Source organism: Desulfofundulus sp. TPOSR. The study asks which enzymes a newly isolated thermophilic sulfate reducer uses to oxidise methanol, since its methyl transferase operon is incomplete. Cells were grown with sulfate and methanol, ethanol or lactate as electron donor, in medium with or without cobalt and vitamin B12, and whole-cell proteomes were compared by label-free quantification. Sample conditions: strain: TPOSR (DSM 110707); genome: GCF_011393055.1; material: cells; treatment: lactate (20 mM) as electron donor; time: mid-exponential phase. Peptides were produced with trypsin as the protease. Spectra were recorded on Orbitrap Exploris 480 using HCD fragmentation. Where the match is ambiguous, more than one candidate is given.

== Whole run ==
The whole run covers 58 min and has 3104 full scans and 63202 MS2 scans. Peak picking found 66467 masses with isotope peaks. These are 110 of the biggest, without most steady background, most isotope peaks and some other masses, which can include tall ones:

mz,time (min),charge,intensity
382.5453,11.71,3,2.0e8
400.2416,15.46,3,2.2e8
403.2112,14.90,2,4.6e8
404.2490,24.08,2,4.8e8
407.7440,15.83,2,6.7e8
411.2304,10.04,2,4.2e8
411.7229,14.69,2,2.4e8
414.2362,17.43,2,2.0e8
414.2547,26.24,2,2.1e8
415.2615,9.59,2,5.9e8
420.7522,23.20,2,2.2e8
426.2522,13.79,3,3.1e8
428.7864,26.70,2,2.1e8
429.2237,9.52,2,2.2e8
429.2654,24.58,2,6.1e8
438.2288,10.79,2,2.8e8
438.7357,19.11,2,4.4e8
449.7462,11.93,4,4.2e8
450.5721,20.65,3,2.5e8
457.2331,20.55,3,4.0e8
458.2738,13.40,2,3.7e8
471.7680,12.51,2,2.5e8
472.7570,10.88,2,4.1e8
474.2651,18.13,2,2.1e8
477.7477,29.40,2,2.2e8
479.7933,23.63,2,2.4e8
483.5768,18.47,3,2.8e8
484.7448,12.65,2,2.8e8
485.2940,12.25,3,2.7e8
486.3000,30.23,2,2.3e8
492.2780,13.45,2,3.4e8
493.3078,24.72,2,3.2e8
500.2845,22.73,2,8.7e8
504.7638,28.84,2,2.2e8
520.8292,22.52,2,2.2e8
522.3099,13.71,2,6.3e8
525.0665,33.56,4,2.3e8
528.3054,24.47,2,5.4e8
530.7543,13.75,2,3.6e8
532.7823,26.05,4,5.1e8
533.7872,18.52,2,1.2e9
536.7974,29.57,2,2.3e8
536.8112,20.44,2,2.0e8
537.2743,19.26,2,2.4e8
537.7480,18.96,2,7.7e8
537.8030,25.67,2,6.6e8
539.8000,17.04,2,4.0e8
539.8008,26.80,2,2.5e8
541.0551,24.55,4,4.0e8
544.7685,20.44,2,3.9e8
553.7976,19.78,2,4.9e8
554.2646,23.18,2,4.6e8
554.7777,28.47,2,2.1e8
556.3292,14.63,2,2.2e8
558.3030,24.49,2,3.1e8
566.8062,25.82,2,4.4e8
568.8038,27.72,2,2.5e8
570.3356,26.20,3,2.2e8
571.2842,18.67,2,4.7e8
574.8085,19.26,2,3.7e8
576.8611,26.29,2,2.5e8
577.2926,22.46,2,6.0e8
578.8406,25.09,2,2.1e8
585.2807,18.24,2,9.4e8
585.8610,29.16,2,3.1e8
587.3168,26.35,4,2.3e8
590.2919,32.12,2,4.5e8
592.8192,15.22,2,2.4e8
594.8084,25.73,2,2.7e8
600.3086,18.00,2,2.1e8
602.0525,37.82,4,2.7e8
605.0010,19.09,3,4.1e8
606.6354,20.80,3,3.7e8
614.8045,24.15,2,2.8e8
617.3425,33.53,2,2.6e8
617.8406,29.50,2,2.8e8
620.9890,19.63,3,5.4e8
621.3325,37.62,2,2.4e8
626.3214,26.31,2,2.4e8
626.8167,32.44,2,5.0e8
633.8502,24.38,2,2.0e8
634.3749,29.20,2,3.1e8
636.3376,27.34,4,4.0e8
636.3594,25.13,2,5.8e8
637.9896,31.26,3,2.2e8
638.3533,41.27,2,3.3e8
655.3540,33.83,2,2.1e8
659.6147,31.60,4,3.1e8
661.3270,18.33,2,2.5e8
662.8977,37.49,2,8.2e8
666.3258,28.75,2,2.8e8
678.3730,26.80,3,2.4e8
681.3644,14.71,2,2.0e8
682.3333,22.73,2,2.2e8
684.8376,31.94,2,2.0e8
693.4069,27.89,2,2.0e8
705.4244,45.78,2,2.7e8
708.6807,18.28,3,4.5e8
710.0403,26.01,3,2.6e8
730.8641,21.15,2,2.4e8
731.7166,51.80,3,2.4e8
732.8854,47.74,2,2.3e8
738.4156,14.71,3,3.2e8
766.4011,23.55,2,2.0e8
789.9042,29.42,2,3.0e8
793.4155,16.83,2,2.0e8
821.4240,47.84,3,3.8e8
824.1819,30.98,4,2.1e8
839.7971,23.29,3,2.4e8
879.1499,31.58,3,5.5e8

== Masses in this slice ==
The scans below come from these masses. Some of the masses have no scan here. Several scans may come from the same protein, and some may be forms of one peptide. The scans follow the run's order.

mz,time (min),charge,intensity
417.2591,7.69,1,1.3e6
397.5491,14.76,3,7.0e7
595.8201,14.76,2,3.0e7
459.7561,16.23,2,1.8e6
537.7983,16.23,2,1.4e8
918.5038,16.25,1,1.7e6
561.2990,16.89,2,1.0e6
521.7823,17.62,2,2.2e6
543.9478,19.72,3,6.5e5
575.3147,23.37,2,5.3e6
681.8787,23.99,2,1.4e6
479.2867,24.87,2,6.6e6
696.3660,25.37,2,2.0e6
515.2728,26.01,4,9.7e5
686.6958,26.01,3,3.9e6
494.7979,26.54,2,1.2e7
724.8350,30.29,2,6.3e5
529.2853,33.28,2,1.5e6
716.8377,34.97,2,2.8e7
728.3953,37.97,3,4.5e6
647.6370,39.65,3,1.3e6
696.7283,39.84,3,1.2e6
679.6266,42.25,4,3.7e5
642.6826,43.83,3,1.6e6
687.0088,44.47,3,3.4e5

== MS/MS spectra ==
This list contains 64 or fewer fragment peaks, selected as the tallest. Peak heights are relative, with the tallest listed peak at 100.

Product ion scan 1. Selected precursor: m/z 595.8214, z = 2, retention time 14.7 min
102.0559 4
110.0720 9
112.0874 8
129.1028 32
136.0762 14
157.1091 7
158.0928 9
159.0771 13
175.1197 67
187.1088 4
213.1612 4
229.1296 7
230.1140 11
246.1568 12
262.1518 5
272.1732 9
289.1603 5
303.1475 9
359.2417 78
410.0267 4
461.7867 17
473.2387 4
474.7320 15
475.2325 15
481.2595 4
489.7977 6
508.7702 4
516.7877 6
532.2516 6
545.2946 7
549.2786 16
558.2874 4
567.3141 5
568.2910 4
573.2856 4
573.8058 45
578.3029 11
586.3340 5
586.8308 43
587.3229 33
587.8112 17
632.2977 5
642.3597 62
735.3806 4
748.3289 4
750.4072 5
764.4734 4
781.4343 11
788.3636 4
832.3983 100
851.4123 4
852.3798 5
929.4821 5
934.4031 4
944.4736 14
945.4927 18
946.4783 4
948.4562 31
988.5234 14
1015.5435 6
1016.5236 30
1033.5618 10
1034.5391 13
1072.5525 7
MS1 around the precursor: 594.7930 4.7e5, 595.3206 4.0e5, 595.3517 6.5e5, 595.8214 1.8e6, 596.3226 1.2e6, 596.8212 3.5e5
Identified fragments: {"y1+ +R": 175.1197, "y2+ +A": 246.1568, "y3+ +L": 359.2417, "y6+ +PAD": 642.3597, "y8++ +YR": 481.2595, "y9++ +A": 516.7877, "b2+ +TG": 159.0771, "b3+ +A": 230.1140, "b5+ +YR": 549.2786, "b8+ +PAD": 832.3983, "b9+ +L": 945.4927, "b9++": 473.2387, "b10+ +A": 1016.5236, "b10++": 508.7702, "y1-H2O+": 157.1091, "y1-NH3+": 158.0928, "y2-NH3+": 229.1296, "y7-NH3+": 781.4343, "y9-NH3+": 1015.5435, "y10-NH3+": 1072.5525, "b5-NH3+": 532.2516, "a10+": 988.5234, "imm. R-NH3": 112.0874, "imm. Y": 136.0762}
Ranking:
1) TGAYRPADLAR (confidence 0.99)
From: Glutamate synthase domain-containing protein 2 (SAMN02745219_02632, A0A1M6JKA8, Desulfofundulus thermosubterraneus)

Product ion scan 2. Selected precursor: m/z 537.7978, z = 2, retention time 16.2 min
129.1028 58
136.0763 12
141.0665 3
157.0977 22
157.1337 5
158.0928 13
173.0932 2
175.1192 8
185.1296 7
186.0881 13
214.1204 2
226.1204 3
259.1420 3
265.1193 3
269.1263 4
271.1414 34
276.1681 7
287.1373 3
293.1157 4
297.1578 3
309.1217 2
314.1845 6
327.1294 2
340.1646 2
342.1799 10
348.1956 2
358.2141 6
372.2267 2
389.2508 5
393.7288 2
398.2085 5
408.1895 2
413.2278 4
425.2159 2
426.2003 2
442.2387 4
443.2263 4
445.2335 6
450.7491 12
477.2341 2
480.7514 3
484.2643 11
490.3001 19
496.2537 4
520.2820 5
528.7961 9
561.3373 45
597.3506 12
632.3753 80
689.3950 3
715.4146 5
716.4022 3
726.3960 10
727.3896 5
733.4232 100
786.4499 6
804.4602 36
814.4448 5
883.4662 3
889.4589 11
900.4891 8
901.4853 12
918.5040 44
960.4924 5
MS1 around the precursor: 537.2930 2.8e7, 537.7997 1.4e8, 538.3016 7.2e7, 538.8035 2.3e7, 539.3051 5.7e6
Identified fragments: {"y1+ +R": 175.1192, "y2+ +T": 276.1681, "y3+ +L": 389.2508, "y4+ +T": 490.3001, "y5+ +A": 561.3373, "y6+ +A": 632.3753, "y7+ +T": 733.4232, "y8+ +A": 804.4602, "y9+ +N": 918.5040, "b2+ +GV": 157.0977, "b3+ +N": 271.1414, "b4+ +A": 342.1799, "b5+ +T": 443.2263, "b10+": 900.4891, "y1-NH3+": 158.0928, "y2-NH3+": 259.1420, "y3-NH3+": 372.2267, "y7-H2O+": 715.4146, "y7-NH3+": 716.4022, "y7-H2O++": 358.2141, "y8-H2O+": 786.4499, "y8-H2O++": 393.7288, "y9-NH3+": 901.4853, "y9-H2O++": 450.7491, "b5-H2O+": 425.2159, "b5-NH3+": 426.2003, "b6-H2O+": 496.2537, "a2+": 129.1028, "a4+": 314.1845, "p-H2O++": 528.7961, "int AT": 173.0932, "int NA": 186.0881, "int VN": 214.1204, "int NAT-H2O": 269.1263, "int NAT": 287.1373}
Ranking:
1) GVNATAATLTR (confidence 0.90)
From: Glutamate synthase domain-containing protein 2 (SAMN02745219_02632, A0A1M6JKA8, Desulfofundulus thermosubterraneus)

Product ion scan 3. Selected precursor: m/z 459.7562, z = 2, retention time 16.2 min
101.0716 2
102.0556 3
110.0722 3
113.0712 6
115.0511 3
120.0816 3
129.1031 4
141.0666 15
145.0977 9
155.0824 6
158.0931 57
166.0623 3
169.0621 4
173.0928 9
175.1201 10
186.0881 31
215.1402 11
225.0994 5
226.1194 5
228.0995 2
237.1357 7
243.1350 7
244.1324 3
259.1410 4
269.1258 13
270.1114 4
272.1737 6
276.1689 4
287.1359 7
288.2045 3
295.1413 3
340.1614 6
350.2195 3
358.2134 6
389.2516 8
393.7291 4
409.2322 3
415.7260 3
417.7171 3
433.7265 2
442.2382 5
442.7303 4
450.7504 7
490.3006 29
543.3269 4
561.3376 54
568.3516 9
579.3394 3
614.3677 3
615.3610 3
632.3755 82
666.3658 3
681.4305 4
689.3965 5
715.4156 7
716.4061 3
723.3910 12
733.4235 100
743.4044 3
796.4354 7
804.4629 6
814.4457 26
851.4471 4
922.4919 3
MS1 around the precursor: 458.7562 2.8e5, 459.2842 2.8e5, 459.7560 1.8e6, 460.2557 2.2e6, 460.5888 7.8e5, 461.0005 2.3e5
Relative to scan 2, this peptide measures about 156.08 Da lighter. The two peak together, so the shorter may have broken off the longer in the ion source. Recurring here: that scan's y1+, y2+, y3+, y4+, y5+, y6+, y7+ and y8+. Shifted by that mass: that scan's b5+ to 287.1359 (b3+ here).
Identified fragments: {"y1+ +R": 175.1201, "y2+ +T": 276.1689, "y3+ +L": 389.2516, "y4+ +T": 490.3006, "y5+ +A": 561.3376, "y6+ +A": 632.3755, "y7+ +T": 733.4235, "y8+ +A": 804.4629, "b2+ +NA": 186.0881, "b3+ +T": 287.1359, "y5-H2O+": 543.3269, "y6-H2O+": 614.3677, "y7-H2O+": 715.4156, "y7-H2O++": 358.2134, "y8-H2O++": 393.7291, "b2-NH3+": 169.0621, "b3-H2O+": 269.1258, "b3-NH3+": 270.1114, "b4-H2O+": 340.1614, "a2+": 158.0931, "a3+": 259.1410, "p-H2O++": 450.7504, "int AT-CO": 145.0977, "int AT-H2O": 155.0824, "int AT": 173.0928, "int TL": 215.1402, "int ATA-H2O": 226.1194, "int ATA": 244.1324}
Ranking:
1) NATAATLTR (confidence 0.99)
From: Glutamate synthase domain-containing protein 2 (SAMN02745219_02632, A0A1M6JKA8, Desulfofundulus thermosubterraneus)

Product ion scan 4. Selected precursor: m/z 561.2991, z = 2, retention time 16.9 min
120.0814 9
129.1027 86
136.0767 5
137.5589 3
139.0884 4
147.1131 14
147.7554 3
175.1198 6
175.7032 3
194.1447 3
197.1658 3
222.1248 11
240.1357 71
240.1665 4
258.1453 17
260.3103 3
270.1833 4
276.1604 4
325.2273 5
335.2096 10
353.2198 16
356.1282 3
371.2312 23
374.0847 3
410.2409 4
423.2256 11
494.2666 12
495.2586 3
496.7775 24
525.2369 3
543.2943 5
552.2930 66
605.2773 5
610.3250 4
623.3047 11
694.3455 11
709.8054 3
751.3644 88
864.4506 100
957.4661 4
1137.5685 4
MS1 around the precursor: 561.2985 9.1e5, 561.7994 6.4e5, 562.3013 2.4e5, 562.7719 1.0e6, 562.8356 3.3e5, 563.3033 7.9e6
Identified fragments: {"y1+ +K": 147.1131, "y2+ +E": 276.1604, "y3+ +F": 423.2256, "y4+ +A": 494.2666, "y5+ +E": 623.3047, "y6+ +A": 694.3455, "y7+ +G": 751.3644, "y8+ +L": 864.4506, "y9++ +K": 496.7775, "b2+ +EK": 258.1453, "b3+ +L": 371.2312, "y1-H2O+": 129.1027, "b2-H2O+": 240.1357, "b3-H2O+": 353.2198, "b4-H2O+": 410.2409, "b6-H2O+": 610.3250, "b9-H2O+": 957.4661, "p-H2O++": 552.2930, "imm. F": 120.0814}
Ranking:
1) EKLGAEAFEK (confidence 0.99)
From: Glutamate synthase domain-containing protein 2 (SAMN02745219_02632, A0A1M6JKA8, Desulfofundulus thermosubterraneus)

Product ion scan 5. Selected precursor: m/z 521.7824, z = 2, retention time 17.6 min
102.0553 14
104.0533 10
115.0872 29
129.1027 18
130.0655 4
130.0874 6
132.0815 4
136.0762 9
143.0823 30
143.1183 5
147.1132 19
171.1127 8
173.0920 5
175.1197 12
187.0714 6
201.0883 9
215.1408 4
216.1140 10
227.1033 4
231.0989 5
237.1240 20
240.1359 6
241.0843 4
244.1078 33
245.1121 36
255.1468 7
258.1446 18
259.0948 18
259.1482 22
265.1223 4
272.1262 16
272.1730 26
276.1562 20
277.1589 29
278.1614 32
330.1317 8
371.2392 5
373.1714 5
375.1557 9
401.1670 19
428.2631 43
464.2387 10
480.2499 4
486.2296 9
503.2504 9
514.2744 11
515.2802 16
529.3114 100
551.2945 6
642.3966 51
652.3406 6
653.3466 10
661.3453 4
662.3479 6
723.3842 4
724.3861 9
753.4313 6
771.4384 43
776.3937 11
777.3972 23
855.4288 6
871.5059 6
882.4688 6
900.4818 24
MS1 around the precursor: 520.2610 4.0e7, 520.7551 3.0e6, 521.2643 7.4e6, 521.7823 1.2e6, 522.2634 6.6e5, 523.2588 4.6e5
Identified fragments: {"y1+ +R": 175.1197, "y2+ +P": 272.1730, "y3+ +V": 371.2392, "y4+ +G": 428.2631, "y5+ +T": 529.3114, "y6+ +I": 642.3966, "y7+ +E": 771.4384, "y8+ +E": 900.4818, "b2+ +AA": 143.0823, "b3+ +E": 272.1262, "b4+ +E": 401.1670, "y2-NH3+": 255.1468, "y7-H2O+": 753.4313, "y8-H2O+": 882.4688, "a2+": 115.0872, "a4+": 373.1714, "int AE-CO": 173.0920, "int AE": 201.0883, "int IT": 215.1408, "int EE-CO": 231.0989, "int TGV-H2O": 240.1359, "int EE-H2O": 241.0843, "int TGV": 258.1446, "int EE": 259.0948, "int AEE": 330.1317, "imm. E": 102.0553}
Ranking:
1) AAEEITGVPR (confidence 0.99)
From: PAS domain S-box-containing protein (SAMN02745219_02670, A0A1M6JQM9, Desulfofundulus thermosubterraneus)

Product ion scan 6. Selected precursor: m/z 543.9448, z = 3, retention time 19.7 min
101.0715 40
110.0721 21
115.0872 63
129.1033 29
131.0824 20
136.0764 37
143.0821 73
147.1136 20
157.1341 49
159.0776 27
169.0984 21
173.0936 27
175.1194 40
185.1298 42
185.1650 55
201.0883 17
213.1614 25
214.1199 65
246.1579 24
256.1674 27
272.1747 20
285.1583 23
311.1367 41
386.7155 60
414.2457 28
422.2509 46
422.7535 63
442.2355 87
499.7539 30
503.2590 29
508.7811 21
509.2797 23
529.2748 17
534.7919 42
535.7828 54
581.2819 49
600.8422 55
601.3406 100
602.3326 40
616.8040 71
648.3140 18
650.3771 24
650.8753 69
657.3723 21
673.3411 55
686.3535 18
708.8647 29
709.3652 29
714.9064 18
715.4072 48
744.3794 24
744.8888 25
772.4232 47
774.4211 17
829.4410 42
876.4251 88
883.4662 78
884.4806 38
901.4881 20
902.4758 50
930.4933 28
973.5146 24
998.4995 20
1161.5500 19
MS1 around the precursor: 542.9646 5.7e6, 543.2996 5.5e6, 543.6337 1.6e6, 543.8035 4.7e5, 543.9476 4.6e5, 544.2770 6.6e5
Identified fragments: {"y1+ +R": 175.1194, "y2+ +P": 272.1747, "y4+ +AA": 414.2457, "y5+ +D": 529.2748, "y6+ +K": 657.3723, "y8+ +PE": 883.4662, "y8++": 442.2355, "y9+ +D": 998.4995, "y9++": 499.7539, "y10+ +Y": 1161.5500, "y10++": 581.2819, "y11++ +A": 616.8040, "y12++ +L": 673.3411, "y13++ +A": 708.8647, "y14++ +A": 744.3794, "b2+ +AA": 143.0821, "b3+ +A": 214.1199, "b4+ +A": 285.1583, "a2+": 115.0872, "int AAL": 256.1674, "imm. Y": 136.0764, "y13++ 13C": 709.3652}
Ranking:
1) AAAALAYDPEKDAAPR (confidence 0.90)
From: Flagellar biosynthesis protein (SAMN02745219_03221, A0A1M6LS03, Desulfofundulus thermosubterraneus)

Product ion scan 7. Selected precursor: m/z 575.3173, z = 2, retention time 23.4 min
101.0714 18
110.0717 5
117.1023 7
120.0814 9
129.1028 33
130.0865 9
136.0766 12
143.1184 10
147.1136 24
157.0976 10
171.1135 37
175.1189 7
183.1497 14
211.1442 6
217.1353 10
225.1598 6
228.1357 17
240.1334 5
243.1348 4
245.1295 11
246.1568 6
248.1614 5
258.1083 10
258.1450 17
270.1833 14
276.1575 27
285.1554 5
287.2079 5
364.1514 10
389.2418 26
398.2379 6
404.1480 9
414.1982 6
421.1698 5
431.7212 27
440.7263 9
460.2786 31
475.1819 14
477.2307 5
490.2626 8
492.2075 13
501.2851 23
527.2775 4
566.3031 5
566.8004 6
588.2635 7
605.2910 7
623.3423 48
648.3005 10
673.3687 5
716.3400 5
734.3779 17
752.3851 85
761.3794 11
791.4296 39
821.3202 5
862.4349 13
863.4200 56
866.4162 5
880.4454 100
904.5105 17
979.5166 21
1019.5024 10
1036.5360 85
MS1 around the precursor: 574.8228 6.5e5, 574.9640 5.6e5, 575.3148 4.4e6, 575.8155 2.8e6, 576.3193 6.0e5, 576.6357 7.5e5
Identified fragments: {"y1+ +K": 147.1136, "y2+ +E": 276.1575, "y3+ +I": 389.2418, "y4+ +A": 460.2786, "y5+ +Y": 623.3423, "y6+ +E": 752.3851, "y7+ +Q": 880.4454, "y7++": 440.7263, "y8+ +V": 979.5166, "y8++": 490.2626, "y9+ +G": 1036.5360, "b2+ +LG": 171.1135, "b3+ +V": 270.1833, "b4+ +Q": 398.2379, "b7+ +EYA": 761.3794, "y1-H2O+": 129.1028, "y1-NH3+": 130.0865, "y2-H2O+": 258.1450, "y6-H2O+": 734.3779, "y7-H2O+": 862.4349, "y7-NH3+": 863.4200, "y7-H2O++": 431.7212, "y9-NH3+": 1019.5024, "a2+": 143.1184, "p-H2O++": 566.3031, "p-NH3++": 566.8004, "int GV": 157.0976, "int VQ": 228.1357, "int IE": 243.1348, "int QE": 258.1083, "int GVQ": 285.1554, "int EYA": 364.1514, "int GVQE": 414.1982, "int QEYA": 492.2075, "imm. Q": 101.0714, "imm. Y": 136.0766}
Ranking:
1) LGVQEYAIEK (confidence 0.90)
From: Glutamate synthase domain-containing protein 2 (SAMN02745219_02632, A0A1M6JKA8, Desulfofundulus thermosubterraneus)

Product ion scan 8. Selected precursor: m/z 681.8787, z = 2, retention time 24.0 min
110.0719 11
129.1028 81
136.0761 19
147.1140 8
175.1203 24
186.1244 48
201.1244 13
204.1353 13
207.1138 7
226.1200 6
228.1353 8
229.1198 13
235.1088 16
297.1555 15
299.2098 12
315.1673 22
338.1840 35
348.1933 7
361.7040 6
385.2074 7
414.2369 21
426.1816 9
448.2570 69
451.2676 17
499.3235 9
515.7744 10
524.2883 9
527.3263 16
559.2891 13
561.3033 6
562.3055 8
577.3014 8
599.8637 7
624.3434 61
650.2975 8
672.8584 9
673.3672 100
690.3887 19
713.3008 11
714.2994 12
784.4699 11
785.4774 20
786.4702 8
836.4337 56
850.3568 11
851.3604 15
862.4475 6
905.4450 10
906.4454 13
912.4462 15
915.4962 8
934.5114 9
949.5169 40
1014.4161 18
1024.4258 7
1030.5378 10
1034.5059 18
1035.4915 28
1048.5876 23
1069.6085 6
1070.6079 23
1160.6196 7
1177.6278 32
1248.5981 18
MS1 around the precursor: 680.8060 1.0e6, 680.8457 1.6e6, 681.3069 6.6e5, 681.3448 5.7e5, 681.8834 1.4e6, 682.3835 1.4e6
Identified fragments: {"y1+ +K": 147.1140, "y2+ +G": 204.1353, "y4+ +PF": 448.2570, "y6+ +PQ": 673.3672, "y7+ +Y": 836.4337, "y8+ +L": 949.5169, "y9+ +V": 1048.5876, "y10+ +E": 1177.6278, "b2+ +GK": 186.1244, "b3+ +E": 315.1673, "b4+ +V": 414.2369, "b5+ +L": 527.3263, "b6+ +Y": 690.3887, "b8+ +PQ": 915.4962, "y1-H2O+": 129.1028, "y5-NH3+": 559.2891, "b3-H2O+": 297.1555, "a5+": 499.3235, "int EV-CO": 201.1244, "int PQ": 226.1200, "int EV": 229.1198, "imm. Y": 136.0761}
Ranking:
1) GKEVLYPQPFGK (confidence 0.99)
From: Glutamate synthase domain-containing protein 2 (SAMN02745219_02632, A0A1M6JKA8, Desulfofundulus thermosubterraneus)

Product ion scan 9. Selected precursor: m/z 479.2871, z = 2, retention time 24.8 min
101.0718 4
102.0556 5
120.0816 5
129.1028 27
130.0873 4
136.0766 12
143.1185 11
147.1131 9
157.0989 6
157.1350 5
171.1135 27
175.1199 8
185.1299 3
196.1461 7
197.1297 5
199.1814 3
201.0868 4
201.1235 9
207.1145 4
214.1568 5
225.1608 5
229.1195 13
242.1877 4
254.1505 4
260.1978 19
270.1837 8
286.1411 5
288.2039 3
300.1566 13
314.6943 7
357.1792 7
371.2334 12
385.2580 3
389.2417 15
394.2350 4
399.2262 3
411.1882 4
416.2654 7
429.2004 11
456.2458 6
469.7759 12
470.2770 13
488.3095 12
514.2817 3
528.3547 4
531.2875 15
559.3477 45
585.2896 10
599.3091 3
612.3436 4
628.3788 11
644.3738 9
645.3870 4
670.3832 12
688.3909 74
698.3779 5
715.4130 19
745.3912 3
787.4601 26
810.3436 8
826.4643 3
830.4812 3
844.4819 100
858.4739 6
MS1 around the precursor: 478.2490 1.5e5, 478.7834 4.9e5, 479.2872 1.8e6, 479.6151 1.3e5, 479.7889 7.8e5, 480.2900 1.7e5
Identified fragments: {"y1+ +K": 147.1131, "y2+ +L": 260.1978, "y3+ +E": 389.2417, "y4+ +V": 488.3095, "y5+ +A": 559.3477, "y6+ +E": 688.3909, "y7+ +V": 787.4601, "y7++": 394.2350, "y8+ +G": 844.4819, "b2+ +LG": 171.1135, "b3+ +V": 270.1837, "b4+ +E": 399.2262, "b7+ +AVE": 698.3779, "y1-H2O+": 129.1028, "y1-NH3+": 130.0873, "y3-H2O+": 371.2334, "y6-H2O+": 670.3832, "y8-H2O+": 826.4643, "a2+": 143.1185, "a3+": 242.1877, "p-H2O++": 470.2770, "int GV": 157.0989, "int EA": 201.0868, "int VE-CO": 201.1235, "int VE": 229.1195, "int GVE": 286.1411, "int VEA": 300.1566, "int GVEA": 357.1792, "int EAVE": 429.2004, "imm. E": 102.0556}
Ranking:
1) LGVEAVELK (confidence 0.99)
From: Glutamate synthase domain-containing protein 2 (SAMN02745219_02632, A0A1M6JKA8, Desulfofundulus thermosubterraneus)

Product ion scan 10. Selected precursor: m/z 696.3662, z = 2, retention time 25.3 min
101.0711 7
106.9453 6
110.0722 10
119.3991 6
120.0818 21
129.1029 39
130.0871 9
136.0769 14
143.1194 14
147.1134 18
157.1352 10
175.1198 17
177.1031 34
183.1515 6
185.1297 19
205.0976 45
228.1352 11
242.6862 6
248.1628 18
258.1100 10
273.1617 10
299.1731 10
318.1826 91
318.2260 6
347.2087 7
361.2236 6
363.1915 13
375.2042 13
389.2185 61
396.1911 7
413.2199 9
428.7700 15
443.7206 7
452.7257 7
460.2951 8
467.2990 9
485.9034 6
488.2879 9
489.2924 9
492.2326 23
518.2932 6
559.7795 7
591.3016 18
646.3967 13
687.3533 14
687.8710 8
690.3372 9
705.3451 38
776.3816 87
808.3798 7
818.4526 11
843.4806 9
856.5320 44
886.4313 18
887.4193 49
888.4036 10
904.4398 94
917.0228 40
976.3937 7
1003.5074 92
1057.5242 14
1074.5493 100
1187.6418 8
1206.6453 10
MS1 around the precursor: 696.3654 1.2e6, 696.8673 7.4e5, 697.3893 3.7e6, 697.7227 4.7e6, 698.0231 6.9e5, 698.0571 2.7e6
Identified fragments: {"y1+ +K": 147.1134, "y2+ +T": 248.1628, "y3+ +D": 363.1915, "y4+ +E": 492.2326, "y5+ +V": 591.3016, "y6+ +N": 705.3451, "y7+ +A": 776.3816, "y8+ +Q": 904.4398, "y8++": 452.7257, "y9+ +V": 1003.5074, "y10+ +A": 1074.5493, "y11+ +I": 1187.6418, "b2+ +GF": 205.0976, "b3+ +I": 318.1826, "b4+ +A": 389.2185, "b5+ +V": 488.2879, "y1-H2O+": 129.1029, "y1-NH3+": 130.0871, "y8-H2O+": 886.4313, "y8-NH3+": 887.4193, "y8-H2O++": 443.7206, "y10-NH3+": 1057.5242, "a2+": 177.1031, "a4+": 361.2236, "a5+": 460.2951, "p-H2O++": 687.3533, "int IA-CO": 157.1352, "int IA": 185.1297, "int VQ": 228.1352, "int AVQ": 299.1731, "imm. Q": 101.0711, "imm. F": 120.0818}
Ranking:
1) GFIAVQANVEDTK (confidence 0.99)
From: Glutamate synthase domain-containing protein 2 (SAMN02745219_02632, A0A1M6JKA8, Desulfofundulus thermosubterraneus)

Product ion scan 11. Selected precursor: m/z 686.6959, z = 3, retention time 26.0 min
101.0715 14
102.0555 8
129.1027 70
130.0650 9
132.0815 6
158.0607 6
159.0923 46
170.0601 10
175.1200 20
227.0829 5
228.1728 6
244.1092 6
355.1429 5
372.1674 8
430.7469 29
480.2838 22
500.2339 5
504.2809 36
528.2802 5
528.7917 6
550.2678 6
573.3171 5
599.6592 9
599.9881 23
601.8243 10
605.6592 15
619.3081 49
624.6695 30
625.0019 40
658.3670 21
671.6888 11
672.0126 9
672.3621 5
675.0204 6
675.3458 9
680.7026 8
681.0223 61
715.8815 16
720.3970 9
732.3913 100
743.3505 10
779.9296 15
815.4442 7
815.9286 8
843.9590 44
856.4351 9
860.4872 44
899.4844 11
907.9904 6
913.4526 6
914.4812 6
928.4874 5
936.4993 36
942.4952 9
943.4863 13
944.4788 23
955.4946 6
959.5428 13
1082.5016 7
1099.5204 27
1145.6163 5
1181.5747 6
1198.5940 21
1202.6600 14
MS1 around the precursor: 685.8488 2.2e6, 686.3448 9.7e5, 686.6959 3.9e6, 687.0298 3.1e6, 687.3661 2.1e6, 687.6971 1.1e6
Identified fragments: {"y1+ +R": 175.1200, "y4+ +SLE": 504.2809, "y5+ +D": 619.3081, "y6+ +L": 732.3913, "y7+ +K": 860.4872, "y7++": 430.7469, "y8++ +V": 480.2838, "y10+ +GE": 1145.6163, "y10++": 573.3171, "y11++ +G": 601.8243, "y12++ +I": 658.3670, "y13++ +D": 715.8815, "y14++ +K": 779.9296, "y15++ +A": 815.4442, "y16++ +G": 843.9590, "y17++ +Q": 907.9904, "y17+++": 605.6592, "y18++ +G": 936.4993, "y18+++": 624.6695, "b2+ +WG": 244.1092, "b3+ +Q": 372.1674, "b5+ +GA": 500.2339, "b7+ +KD": 743.3505, "b8+ +I": 856.4351, "b9+ +G": 913.4526, "b11+ +GE": 1099.5204, "b11++": 550.2678, "b12+ +V": 1198.5940, "b14++ +KL": 720.3970, "y17-NH3++": 899.4844, "b3-NH3+": 355.1429, "b11-NH3+": 1082.5016, "b12-NH3+": 1181.5747, "p-NH3+++": 681.0223, "int VK": 228.1728, "imm. Q": 101.0715, "imm. E": 102.0555, "imm. W": 159.0923, "y18+++ 13C": 625.0019}
Ranking:
1) WGQGAKDIGGEVKLDSLER (confidence 0.99)
From: Glutamate synthase domain-containing protein 2 (SAMN02745219_02632, A0A1M6JKA8, Desulfofundulus thermosubterraneus)

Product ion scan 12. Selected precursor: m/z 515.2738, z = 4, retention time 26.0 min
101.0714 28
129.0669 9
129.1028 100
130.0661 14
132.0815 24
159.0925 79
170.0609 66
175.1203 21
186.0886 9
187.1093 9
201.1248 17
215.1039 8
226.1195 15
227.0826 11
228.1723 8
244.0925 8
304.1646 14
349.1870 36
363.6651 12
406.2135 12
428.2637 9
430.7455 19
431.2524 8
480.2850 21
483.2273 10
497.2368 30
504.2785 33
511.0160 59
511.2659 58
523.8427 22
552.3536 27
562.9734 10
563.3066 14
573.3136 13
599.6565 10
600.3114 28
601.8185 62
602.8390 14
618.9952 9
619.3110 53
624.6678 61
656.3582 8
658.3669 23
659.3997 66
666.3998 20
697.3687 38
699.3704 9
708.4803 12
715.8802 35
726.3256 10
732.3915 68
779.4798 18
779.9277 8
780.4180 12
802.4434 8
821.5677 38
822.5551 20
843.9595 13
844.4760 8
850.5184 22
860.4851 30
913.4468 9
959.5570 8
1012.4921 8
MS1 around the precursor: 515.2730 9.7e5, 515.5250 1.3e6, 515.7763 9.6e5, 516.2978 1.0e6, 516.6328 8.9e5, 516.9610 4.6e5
The same neutral mass as scan 11, in a different charge state and at about the same time. The peaks in common include scan 11's y8++, y10++, y11++, y12++, y13++, y14++, y16++ and y18+++.
Identified fragments: {"y1+ +R": 175.1203, "y2+ +E": 304.1646, "y4+ +SL": 504.2785, "y5+ +D": 619.3110, "y6+ +L": 732.3915, "y7+ +K": 860.4851, "y7++": 430.7455, "y8+ +V": 959.5570, "y8++": 480.2850, "y10++ +GE": 573.3136, "y11++ +G": 601.8185, "y12++ +I": 658.3669, "y13++ +D": 715.8802, "y14++ +K": 779.9277, "y16++ +GA": 843.9595, "y16+++": 562.9734, "y18+++ +GQ": 624.6678, "b9+": 913.4468, "b7-NH3+": 726.3256, "b7-NH3++": 363.6651, "p-NH3++++": 511.0160, "int GA": 129.0669, "int GQ": 186.0886, "int SL": 201.1248, "int VK": 228.1723, "int GGE": 244.0925, "imm. Q": 101.0714, "imm. W": 159.0925, "p-NH3++++ 13C": 511.2659, "y16+++ 13C": 563.3066}
Ranking:
1) WGQGAKDIGGEVKLDSLER (confidence 0.99)
From: Glutamate synthase domain-containing protein 2 (SAMN02745219_02632, A0A1M6JKA8, Desulfofundulus thermosubterraneus)

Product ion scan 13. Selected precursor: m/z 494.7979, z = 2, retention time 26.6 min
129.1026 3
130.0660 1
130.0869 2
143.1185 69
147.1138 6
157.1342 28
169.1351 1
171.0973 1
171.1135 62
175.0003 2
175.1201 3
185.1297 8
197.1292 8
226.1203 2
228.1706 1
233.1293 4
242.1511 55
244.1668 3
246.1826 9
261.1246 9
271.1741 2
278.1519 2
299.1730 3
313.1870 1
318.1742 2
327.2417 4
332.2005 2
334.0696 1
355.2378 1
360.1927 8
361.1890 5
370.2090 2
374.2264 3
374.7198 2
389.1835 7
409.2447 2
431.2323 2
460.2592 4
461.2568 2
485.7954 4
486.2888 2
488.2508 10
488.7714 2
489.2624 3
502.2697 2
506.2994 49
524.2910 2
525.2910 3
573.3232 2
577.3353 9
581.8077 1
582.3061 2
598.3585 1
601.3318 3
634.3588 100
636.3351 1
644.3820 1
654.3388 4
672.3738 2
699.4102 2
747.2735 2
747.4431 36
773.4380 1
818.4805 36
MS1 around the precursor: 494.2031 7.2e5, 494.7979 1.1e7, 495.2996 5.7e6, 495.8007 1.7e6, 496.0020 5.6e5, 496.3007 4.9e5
Identified fragments: {"y1+ +K": 147.1138, "y2+ +V": 246.1826, "y3+ +Y": 409.2447, "y4+ +P": 506.2994, "y5+ +A": 577.3353, "y6+ +G": 634.3588, "y7+ +I": 747.4431, "y7++": 374.2264, "y8+ +A": 818.4805, "b2+ +GL": 171.1135, "b3+ +A": 242.1511, "b4+ +I": 355.2378, "y1-H2O+": 129.1026, "y1-NH3+": 130.0869, "y2-H2O+": 228.1706, "a2+": 143.1185, "a4+": 327.2417, "p-H2O++": 485.7954, "p-NH3++": 486.2888, "int LA-CO": 157.1342, "int LA": 185.1297, "int GAP": 226.1203, "int PY-CO": 233.1293, "int PY": 261.1246, "int AIGA": 313.1870, "int PYV": 360.1927, "int GAPY": 389.1835, "int APYV": 431.2323}
Ranking:
1) GLAIGAPYVK (confidence 0.99)
From: Glutamate synthase domain-containing protein 2 (SAMN02745219_02632, A0A1M6JKA8, Desulfofundulus thermosubterraneus)

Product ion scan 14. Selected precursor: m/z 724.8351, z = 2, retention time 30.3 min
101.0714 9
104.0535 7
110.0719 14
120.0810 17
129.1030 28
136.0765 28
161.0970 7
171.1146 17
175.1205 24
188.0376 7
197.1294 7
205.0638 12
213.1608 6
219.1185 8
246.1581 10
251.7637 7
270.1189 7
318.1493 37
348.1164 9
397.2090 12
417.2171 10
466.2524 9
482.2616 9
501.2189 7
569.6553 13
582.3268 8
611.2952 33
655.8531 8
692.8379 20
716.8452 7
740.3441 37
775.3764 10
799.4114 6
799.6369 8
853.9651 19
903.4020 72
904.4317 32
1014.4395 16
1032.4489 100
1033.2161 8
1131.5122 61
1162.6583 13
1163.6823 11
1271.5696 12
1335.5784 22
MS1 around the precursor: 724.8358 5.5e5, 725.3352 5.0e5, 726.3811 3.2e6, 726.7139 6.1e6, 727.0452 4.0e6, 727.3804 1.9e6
Identified fragments: {"y1+ +R": 175.1205, "y2+ +A": 246.1581, "y5+ +SFM": 611.2952, "y6+ +E": 740.3441, "y7+ +Y": 903.4020, "y8+ +E": 1032.4489, "y9+ +V": 1131.5122, "y11+ +GM(+15.99)": 1335.5784, "b2+ +IG": 171.1146, "b3+ +M(+15.99)": 318.1493, "b4+ +V": 417.2171, "y8-H2O+": 1014.4395, "y11-CH4SO+": 1271.5696, "b5-CH4SO+": 482.2616, "p-CH4SO++": 692.8379, "int GM(+15.99)": 205.0638, "imm. M": 104.0535, "imm. F": 120.0810, "imm. Y": 136.0765}
Ranking:
1) IGM(+15.99)VEYESFMAR (confidence 0.99)
From: Glutamate synthase domain-containing protein 2 (SAMN02745219_02632, A0A1M6JKA8, Desulfofundulus thermosubterraneus)

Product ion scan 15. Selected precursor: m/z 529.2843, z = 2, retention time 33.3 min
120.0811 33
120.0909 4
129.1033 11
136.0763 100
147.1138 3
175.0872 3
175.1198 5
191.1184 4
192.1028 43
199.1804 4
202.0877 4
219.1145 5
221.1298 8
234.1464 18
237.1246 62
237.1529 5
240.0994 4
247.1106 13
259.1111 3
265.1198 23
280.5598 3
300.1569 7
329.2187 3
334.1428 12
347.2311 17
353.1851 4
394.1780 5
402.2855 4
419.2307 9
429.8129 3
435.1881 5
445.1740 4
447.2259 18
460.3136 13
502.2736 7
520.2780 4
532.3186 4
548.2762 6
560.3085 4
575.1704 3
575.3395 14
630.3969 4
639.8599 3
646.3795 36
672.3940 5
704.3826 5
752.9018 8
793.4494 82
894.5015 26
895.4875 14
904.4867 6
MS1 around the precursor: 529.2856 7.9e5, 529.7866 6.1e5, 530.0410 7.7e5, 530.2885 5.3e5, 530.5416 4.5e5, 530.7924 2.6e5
Identified fragments: {"y1+ +K": 147.1138, "y2+ +S": 234.1464, "y3+ +I": 347.2311, "y4+ +I": 460.3136, "y5+ +D": 575.3395, "y6+ +A": 646.3795, "y7+ +F": 793.4494, "y8+ +T": 894.5015, "b2+ +YT": 265.1198, "y1-H2O+": 129.1033, "y3-H2O+": 329.2187, "b2-H2O+": 247.1106, "b3-H2O+": 394.1780, "a2+": 237.1246, "p-H2O++": 520.2780, "int FA-CO": 191.1184, "int FA": 219.1145, "int ADI": 300.1569, "int FAD": 334.1428, "int TFAD": 435.1881, "int FADI": 447.2259, "imm. F": 120.0811, "imm. Y": 136.0763}
Ranking:
1) YTFADIISK (confidence 0.99)
From: PAS domain S-box-containing protein (SAMN02745219_02670, A0A1M6JQM9, Desulfofundulus thermosubterraneus)

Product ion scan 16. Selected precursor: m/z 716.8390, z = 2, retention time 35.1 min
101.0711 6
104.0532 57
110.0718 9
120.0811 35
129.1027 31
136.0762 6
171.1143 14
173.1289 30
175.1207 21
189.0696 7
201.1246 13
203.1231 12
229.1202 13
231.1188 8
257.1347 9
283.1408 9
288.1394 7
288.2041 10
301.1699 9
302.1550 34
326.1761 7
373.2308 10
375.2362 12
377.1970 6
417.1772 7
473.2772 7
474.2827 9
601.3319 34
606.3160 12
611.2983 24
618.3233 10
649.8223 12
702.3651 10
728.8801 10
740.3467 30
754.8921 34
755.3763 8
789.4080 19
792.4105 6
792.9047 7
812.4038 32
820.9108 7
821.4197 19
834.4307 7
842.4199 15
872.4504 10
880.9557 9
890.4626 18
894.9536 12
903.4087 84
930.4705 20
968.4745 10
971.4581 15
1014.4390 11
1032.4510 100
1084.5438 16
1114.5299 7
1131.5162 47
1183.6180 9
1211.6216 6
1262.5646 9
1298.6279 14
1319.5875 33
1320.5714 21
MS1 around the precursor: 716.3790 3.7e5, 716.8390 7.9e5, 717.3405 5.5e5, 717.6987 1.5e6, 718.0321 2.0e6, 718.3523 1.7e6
Relative to scan 14, the neutral mass is about 15.99 Da lighter. Recurring here: that scan's b2+, y1+, y5+, y6+, y7+, y8+ and y9+. Moved by the same mass: that scan's b3+ to 302.1550, y11+ to 1319.5875.
Identified fragments: {"y1+ +R": 175.1207, "y3+ +MA": 377.1970, "y5+ +SF": 611.2983, "y6+ +E": 740.3467, "y7+ +Y": 903.4087, "y8+ +E": 1032.4510, "y9+ +V": 1131.5162, "y10+ +M": 1262.5646, "y11+ +G": 1319.5875, "b2+ +IG": 171.1143, "b3+ +M": 302.1550, "y8-H2O+": 1014.4390, "int GM": 189.0696, "int MV-CO": 203.1231, "int VE": 229.1202, "int MV": 231.1188, "int GMV": 288.1394, "imm. M": 104.0532, "imm. F": 120.0811, "imm. Y": 136.0762}
Ranking:
1) IGMVEYESFMAR (confidence 0.99)
From: Glutamate synthase domain-containing protein 2 (SAMN02745219_02632, A0A1M6JKA8, Desulfofundulus thermosubterraneus)
Probable co-eluting peptide: SLGNGVDPIDVIESHGADSLR/3 at m/z 717.70, with b2+ 201.1246, y2+ 288.2041, y3+ 375.2362, y6+ 618.3233, y8+ 842.4199, b10+ 968.4745, y9+ 971.4581, y10+ 1084.5438, y11+ 1183.6180

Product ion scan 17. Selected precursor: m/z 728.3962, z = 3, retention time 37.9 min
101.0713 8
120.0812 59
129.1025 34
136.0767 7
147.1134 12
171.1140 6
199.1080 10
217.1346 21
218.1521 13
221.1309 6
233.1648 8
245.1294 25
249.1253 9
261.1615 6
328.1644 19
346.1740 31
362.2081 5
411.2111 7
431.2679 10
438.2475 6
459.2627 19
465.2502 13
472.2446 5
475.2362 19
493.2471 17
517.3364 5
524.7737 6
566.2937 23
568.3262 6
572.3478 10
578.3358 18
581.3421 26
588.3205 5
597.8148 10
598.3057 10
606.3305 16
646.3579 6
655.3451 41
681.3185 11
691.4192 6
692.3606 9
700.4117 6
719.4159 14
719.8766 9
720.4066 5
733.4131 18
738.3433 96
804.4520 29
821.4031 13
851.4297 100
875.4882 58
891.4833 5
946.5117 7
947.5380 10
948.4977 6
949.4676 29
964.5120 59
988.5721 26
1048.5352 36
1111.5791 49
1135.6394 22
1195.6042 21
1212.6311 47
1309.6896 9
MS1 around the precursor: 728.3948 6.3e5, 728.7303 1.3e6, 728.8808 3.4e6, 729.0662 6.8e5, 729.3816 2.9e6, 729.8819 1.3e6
Identified fragments: {"y1+ +K": 147.1134, "y4+ +LKE": 517.3364, "y6+ +SE": 733.4131, "y7+ +A": 804.4520, "y8+ +A": 875.4882, "y8++": 438.2475, "y9+ +I": 988.5721, "y10+ +F": 1135.6394, "y10++": 568.3262, "y17++": 946.5117, "b6+": 692.3606, "b7+ +E": 821.4031, "b7++": 411.2111, "b8+ +Q": 949.4676, "b8++": 475.2362, "b9+ +V": 1048.5352, "b9++": 524.7737, "b10+ +F": 1195.6042, "b10++": 598.3057, "y1-H2O+": 129.1025, "int VFIA": 431.2679, "imm. Q": 101.0713, "imm. F": 120.0812, "imm. Y": 136.0767}
Ranking:
1) KYGE(+14.02)SLEQVFIAASELKEK (confidence 0.75)
2) KYGESLE(+14.02)QVFIAASELKEK (confidence 0.10)
From: Glutamate synthase domain-containing protein 2 (SAMN02745219_02632, A0A1M6JKA8, Desulfofundulus thermosubterraneus)

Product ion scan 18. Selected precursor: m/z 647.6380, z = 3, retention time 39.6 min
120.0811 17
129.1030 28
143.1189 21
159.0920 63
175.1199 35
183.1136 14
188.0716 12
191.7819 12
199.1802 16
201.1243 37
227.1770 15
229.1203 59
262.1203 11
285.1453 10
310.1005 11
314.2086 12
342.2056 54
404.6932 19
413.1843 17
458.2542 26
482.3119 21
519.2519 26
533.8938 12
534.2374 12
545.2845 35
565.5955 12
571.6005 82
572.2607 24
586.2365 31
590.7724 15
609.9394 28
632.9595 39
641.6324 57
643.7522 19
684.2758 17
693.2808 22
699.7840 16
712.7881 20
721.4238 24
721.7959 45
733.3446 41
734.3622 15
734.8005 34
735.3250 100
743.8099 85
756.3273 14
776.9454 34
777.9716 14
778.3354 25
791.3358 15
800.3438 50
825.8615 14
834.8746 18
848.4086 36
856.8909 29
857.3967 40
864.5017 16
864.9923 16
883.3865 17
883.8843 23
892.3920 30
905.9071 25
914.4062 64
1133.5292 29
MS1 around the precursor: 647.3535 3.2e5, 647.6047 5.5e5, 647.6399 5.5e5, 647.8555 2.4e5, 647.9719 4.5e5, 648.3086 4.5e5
Identified fragments: {"y1+ +R": 175.1199, "y3+ +PW": 458.2542, "y4+ +S": 545.2845, "y6+ +GM": 733.3446, "y12+": 1133.5292, "y13++ +D(+37.95)": 643.7522, "y14++ +V": 693.2808, "y15++ +T": 743.8099, "y16++ +L": 800.3438, "y17++ +L": 856.8909, "y17+++": 571.6005, "y18++ +D": 914.4062, "y18+++": 609.9394, "b2+ +LD": 229.1203, "b3+ +L": 342.2056, "y14-H2O++": 684.2758, "y15-H2O++": 734.8005, "y16-H2O++": 791.3358, "y18-NH3++": 905.9071, "a2+": 201.1243, "a3+": 314.2086, "p-H2O+++": 641.6324, "int LL-CO": 199.1802, "int LL": 227.1770, "imm. W": 159.0920, "y17++ 13C": 857.3967}
Ranking:
1) LDLLTVDGAGGGTGMSPWR plus a calcium ion in place of two protons (+37.947 Da), site not determined (confidence 0.90)
From: Glutamate synthase domain-containing protein 2 (SAMN02745219_02632, A0A1M6JKA8, Desulfofundulus thermosubterraneus)

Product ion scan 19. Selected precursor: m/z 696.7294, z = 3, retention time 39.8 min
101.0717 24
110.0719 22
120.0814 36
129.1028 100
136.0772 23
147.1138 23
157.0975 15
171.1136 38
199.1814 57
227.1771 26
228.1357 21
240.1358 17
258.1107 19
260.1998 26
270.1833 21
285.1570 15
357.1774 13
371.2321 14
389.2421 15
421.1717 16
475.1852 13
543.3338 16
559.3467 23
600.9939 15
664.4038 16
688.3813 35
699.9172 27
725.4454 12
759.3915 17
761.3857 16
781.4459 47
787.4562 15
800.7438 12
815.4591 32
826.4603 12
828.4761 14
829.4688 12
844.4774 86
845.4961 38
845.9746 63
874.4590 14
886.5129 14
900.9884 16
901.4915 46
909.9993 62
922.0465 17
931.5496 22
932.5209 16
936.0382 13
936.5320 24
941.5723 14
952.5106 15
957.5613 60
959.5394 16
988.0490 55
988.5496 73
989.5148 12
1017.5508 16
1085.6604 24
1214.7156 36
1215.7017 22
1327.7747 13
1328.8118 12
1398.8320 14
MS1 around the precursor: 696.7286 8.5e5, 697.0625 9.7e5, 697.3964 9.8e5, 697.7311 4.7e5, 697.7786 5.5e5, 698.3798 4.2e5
Against scan 7, the neutral mass is about 938.55 Da heavier. Shared peaks include that scan's b2+, b3+, b7+ and y1+. Shifted by that mass, divided by the ion's charge: that scan's y2+ to 1214.7156 (y11+ here), y3+ to 1327.7747 (y12+ here), y4+ to 1398.8320 (y13+ here), y7++ to 909.9993 (y16++ here), y8++ to 959.5394 (y17++ here).
Identified fragments: {"y1+ +K": 147.1138, "y2+ +L": 260.1998, "y3+ +E": 389.2421, "y5+ +AV": 559.3467, "y6+ +E": 688.3813, "y7+ +V": 787.4562, "y8+ +G": 844.4774, "y9+ +L": 957.5613, "y10+ +K": 1085.6604, "y10++": 543.3338, "y11+ +E": 1214.7156, "y12+ +I": 1327.7747, "y12++": 664.4038, "y13+ +A": 1398.8320, "y13++": 699.9172, "y14++ +Y": 781.4459, "y15++ +E": 845.9746, "y16++ +Q": 909.9993, "y17++ +V": 959.5394, "y18++ +G": 988.0490, "b2+ +LG": 171.1136, "b3+ +V": 270.1833, "b7+": 761.3857, "b8+ +I": 874.4590, "y1-H2O+": 129.1028, "y3-H2O+": 371.2321, "y8-H2O+": 826.4603, "y16-H2O++": 900.9884, "y16-NH3++": 901.4915, "int GV": 157.0975, "int VQ": 228.1357, "int QE": 258.1107, "int GVQ": 285.1570, "int VQE": 357.1774, "int QEY": 421.1717, "imm. Q": 101.0717, "imm. Y": 136.0772, "y18++ 13C": 988.5496}
Ranking:
1) LGVQEYAIEKLGVEAVELK (confidence 0.99)
From: Glutamate synthase domain-containing protein 2 (SAMN02745219_02632, A0A1M6JKA8, Desulfofundulus thermosubterraneus)

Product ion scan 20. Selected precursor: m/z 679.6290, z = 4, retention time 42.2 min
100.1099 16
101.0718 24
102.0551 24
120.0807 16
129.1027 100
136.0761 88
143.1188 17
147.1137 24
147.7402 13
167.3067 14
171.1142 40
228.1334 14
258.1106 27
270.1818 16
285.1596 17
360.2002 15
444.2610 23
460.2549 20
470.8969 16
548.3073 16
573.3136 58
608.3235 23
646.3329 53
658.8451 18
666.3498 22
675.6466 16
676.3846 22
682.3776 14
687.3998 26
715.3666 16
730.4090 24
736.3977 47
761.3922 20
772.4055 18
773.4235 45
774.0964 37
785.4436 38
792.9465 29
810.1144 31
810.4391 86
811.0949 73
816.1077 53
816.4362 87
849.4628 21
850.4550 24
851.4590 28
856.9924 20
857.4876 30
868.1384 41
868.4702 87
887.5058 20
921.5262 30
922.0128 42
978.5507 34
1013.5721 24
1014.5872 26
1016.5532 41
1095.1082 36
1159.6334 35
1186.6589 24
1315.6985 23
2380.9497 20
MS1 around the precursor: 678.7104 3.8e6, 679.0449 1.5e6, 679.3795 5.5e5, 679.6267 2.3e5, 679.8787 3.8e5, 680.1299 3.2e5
Against scan 19, this peptide measures about 627.32 Da heavier. The peaks in common include that scan's b2+, b3+, b7+ and y1+. Moved by the same mass, divided by the ion's charge: that scan's y2+ to 887.5058 (y8+ here), y3+ to 1016.5532 (y9+ here), y5+ to 1186.6589 (y11+ here), y6+ to 1315.6985 (y12+ here), y10++ to 856.9924 (y16++ here).
Identified fragments: {"y1+ +K": 147.1137, "y5+": 460.2549, "y6+ +W": 646.3329, "y8+ +LK": 887.5058, "y8++": 444.2610, "y9+ +E": 1016.5532, "y11+ +AV": 1186.6589, "y12+ +E": 1315.6985, "y14++ +GV": 736.3977, "y15++ +L": 792.9465, "y16++ +K": 856.9924, "y17++ +E": 921.5262, "y19++ +AI": 1013.5721, "y20++ +Y": 1095.1082, "y20+++": 730.4090, "y21++ +E": 1159.6334, "y21+++": 773.4235, "y22+++ +Q": 816.1077, "y24+++ +GV": 868.1384, "b2+ +LG": 171.1142, "b3+ +V": 270.1818, "b7+": 761.3922, "y1-H2O+": 129.1027, "a2+": 143.1188, "int VQ": 228.1334, "int QE": 258.1106, "int GVQ": 285.1596, "imm. Q": 101.0718, "imm. E": 102.0551, "imm. Y": 136.0761, "y22+++ 13C": 816.4362, "y16++ 13C": 857.4876, "y24+++ 13C": 868.4702}
Ranking:
1) LGVQEYAIEKLGVEAVELKWGQGAK (confidence 0.99)
From: Glutamate synthase domain-containing protein 2 (SAMN02745219_02632, A0A1M6JKA8, Desulfofundulus thermosubterraneus)

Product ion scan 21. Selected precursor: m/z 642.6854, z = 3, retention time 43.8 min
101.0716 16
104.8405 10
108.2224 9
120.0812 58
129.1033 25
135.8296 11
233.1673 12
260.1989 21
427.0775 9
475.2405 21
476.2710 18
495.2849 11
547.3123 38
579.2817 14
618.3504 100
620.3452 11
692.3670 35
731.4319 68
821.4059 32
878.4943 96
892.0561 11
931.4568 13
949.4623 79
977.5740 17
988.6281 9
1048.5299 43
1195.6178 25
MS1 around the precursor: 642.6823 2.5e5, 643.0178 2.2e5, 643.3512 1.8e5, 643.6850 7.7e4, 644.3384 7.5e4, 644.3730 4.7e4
Identified fragments: {"y2+ +LK": 260.1989, "y4+ +SE": 476.2710, "y5+ +A": 547.3123, "y6+ +A": 618.3504, "y7+ +I": 731.4319, "y8+ +F": 878.4943, "y9+ +V": 977.5740, "b5+": 579.2817, "b6+ +L": 692.3670, "b7+ +E": 821.4059, "b8+ +Q": 949.4623, "b8++": 475.2405, "b9+ +V": 1048.5299, "b10+ +F": 1195.6178, "y1-H2O+": 129.1033, "b8-H2O+": 931.4568, "imm. Q": 101.0716, "imm. F": 120.0812}
Ranking:
1) KYGE(+14.02)SLEQVFIAASELK (confidence 0.75)
2) K(+14.02)YGESLEQVFIAASELK (confidence 0.10)
From: Glutamate synthase domain-containing protein 2 (SAMN02745219_02632, A0A1M6JKA8, Desulfofundulus thermosubterraneus)

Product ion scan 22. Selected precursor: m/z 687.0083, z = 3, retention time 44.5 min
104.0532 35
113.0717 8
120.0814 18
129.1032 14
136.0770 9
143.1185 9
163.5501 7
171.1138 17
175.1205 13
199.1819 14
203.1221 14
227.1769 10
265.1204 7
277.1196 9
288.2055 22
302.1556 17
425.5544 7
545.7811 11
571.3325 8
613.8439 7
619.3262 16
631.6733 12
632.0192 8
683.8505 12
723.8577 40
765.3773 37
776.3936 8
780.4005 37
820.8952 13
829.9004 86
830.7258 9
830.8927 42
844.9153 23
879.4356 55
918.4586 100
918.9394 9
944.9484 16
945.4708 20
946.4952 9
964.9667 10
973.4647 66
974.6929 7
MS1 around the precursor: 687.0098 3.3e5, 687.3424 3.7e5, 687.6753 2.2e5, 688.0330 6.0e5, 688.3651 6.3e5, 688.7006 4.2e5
Against scan 16, this peptide measures about 626.34 Da heavier. Shared peaks include that scan's b2+, b3+ and y1+.
Identified fragments: {"y1+ +R": 175.1205, "y2+ +L": 288.2055, "y10++": 619.3262, "y11++ +E": 683.8505, "y12++ +Y": 765.3773, "y13++ +E": 829.9004, "y14++ +V": 879.4356, "y15++ +M": 944.9484, "y16++ +G": 973.4647, "b2+ +IG": 171.1138, "b3+ +M": 302.1556, "y13-H2O++": 820.8952, "y16-NH3++": 964.9667, "a2+": 143.1185, "imm. M": 104.0532, "imm. F": 120.0814, "imm. Y": 136.0770}
Ranking:
1) IGMVEYESFMARVEELR (confidence 0.99)
From: Glutamate synthase domain-containing protein 2 (SAMN02745219_02632, A0A1M6JKA8, Desulfofundulus thermosubterraneus)

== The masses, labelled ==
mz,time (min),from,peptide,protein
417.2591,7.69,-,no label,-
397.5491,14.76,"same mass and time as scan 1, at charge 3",TGAYRPADLAR,Glutamate synthase domain-containing protein 2 (A0A1M6JKA8)
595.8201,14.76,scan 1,TGAYRPADLAR,Glutamate synthase domain-containing protein 2 (A0A1M6JKA8)
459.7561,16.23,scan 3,NATAATLTR,Glutamate synthase domain-containing protein 2 (A0A1M6JKA8)
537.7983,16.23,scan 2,GVNATAATLTR,Glutamate synthase domain-containing protein 2 (A0A1M6JKA8)
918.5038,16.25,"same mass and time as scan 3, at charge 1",NATAATLTR,Glutamate synthase domain-containing protein 2 (A0A1M6JKA8)
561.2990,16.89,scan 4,EKLGAEAFEK,Glutamate synthase domain-containing protein 2 (A0A1M6JKA8)
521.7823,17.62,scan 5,AAEEITGVPR,PAS domain S-box-containing protein (A0A1M6JQM9)
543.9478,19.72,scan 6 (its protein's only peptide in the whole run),AAAALAYDPEKDAAPR,Flagellar biosynthesis protein (A0A1M6LS03) (rests on one peptide)
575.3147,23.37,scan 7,LGVQEYAIEK,Glutamate synthase domain-containing protein 2 (A0A1M6JKA8)
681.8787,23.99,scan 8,GKEVLYPQPFGK,Glutamate synthase domain-containing protein 2 (A0A1M6JKA8)
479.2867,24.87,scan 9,LGVEAVELK,Glutamate synthase domain-containing protein 2 (A0A1M6JKA8)
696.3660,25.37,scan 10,GFIAVQANVEDTK,Glutamate synthase domain-containing protein 2 (A0A1M6JKA8)
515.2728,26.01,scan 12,WGQGAKDIGGEVKLDSLER,Glutamate synthase domain-containing protein 2 (A0A1M6JKA8)
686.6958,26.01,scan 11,WGQGAKDIGGEVKLDSLER,Glutamate synthase domain-containing protein 2 (A0A1M6JKA8)
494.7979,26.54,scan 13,GLAIGAPYVK,Glutamate synthase domain-containing protein 2 (A0A1M6JKA8)
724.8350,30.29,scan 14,IGM(+15.99)VEYESFMAR,Glutamate synthase domain-containing protein 2 (A0A1M6JKA8)
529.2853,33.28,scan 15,YTFADIISK,PAS domain S-box-containing protein (A0A1M6JQM9)
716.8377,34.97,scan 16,IGMVEYESFMAR,Glutamate synthase domain-containing protein 2 (A0A1M6JKA8)
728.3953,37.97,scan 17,KYGE(+14.02)SLEQVFIAASELKEK (site uncertain),Glutamate synthase domain-containing protein 2 (A0A1M6JKA8)
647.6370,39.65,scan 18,LDLLTVDGAGGGTGMSPWR + a calcium ion in place of two protons (+37.947 Da) (site open),Glutamate synthase domain-containing protein 2 (A0A1M6JKA8)
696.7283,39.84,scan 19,LGVQEYAIEKLGVEAVELK,Glutamate synthase domain-containing protein 2 (A0A1M6JKA8)
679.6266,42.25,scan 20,LGVQEYAIEKLGVEAVELKWGQGAK,Glutamate synthase domain-containing protein 2 (A0A1M6JKA8)
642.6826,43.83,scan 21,KYGE(+14.02)SLEQVFIAASELK (site uncertain),Glutamate synthase domain-containing protein 2 (A0A1M6JKA8)
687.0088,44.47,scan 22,IGMVEYESFMARVEELR,Glutamate synthase domain-containing protein 2 (A0A1M6JKA8)

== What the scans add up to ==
- Scans 1, 2, 3, 4, 7, 8, 9, 10, 11, 12, 13, 14, 16, 17, 18, 19, 20, 21 and 22: 17 peptides of Glutamate synthase domain-containing protein 2 (SAMN02745219_02632, A0A1M6JKA8, Desulfofundulus thermosubterraneus). These scans cover residues 6-16, 50-61, 189-239, 277-293, 304-314, 324-342, 390-399 and 432-458 of its 526 residues.
- Scans 5 and 15: 2 peptides of PAS domain S-box-containing protein (SAMN02745219_02670, A0A1M6JQM9, Desulfofundulus thermosubterraneus). These scans cover residues 36-45 and 133-141 of its 447 residues.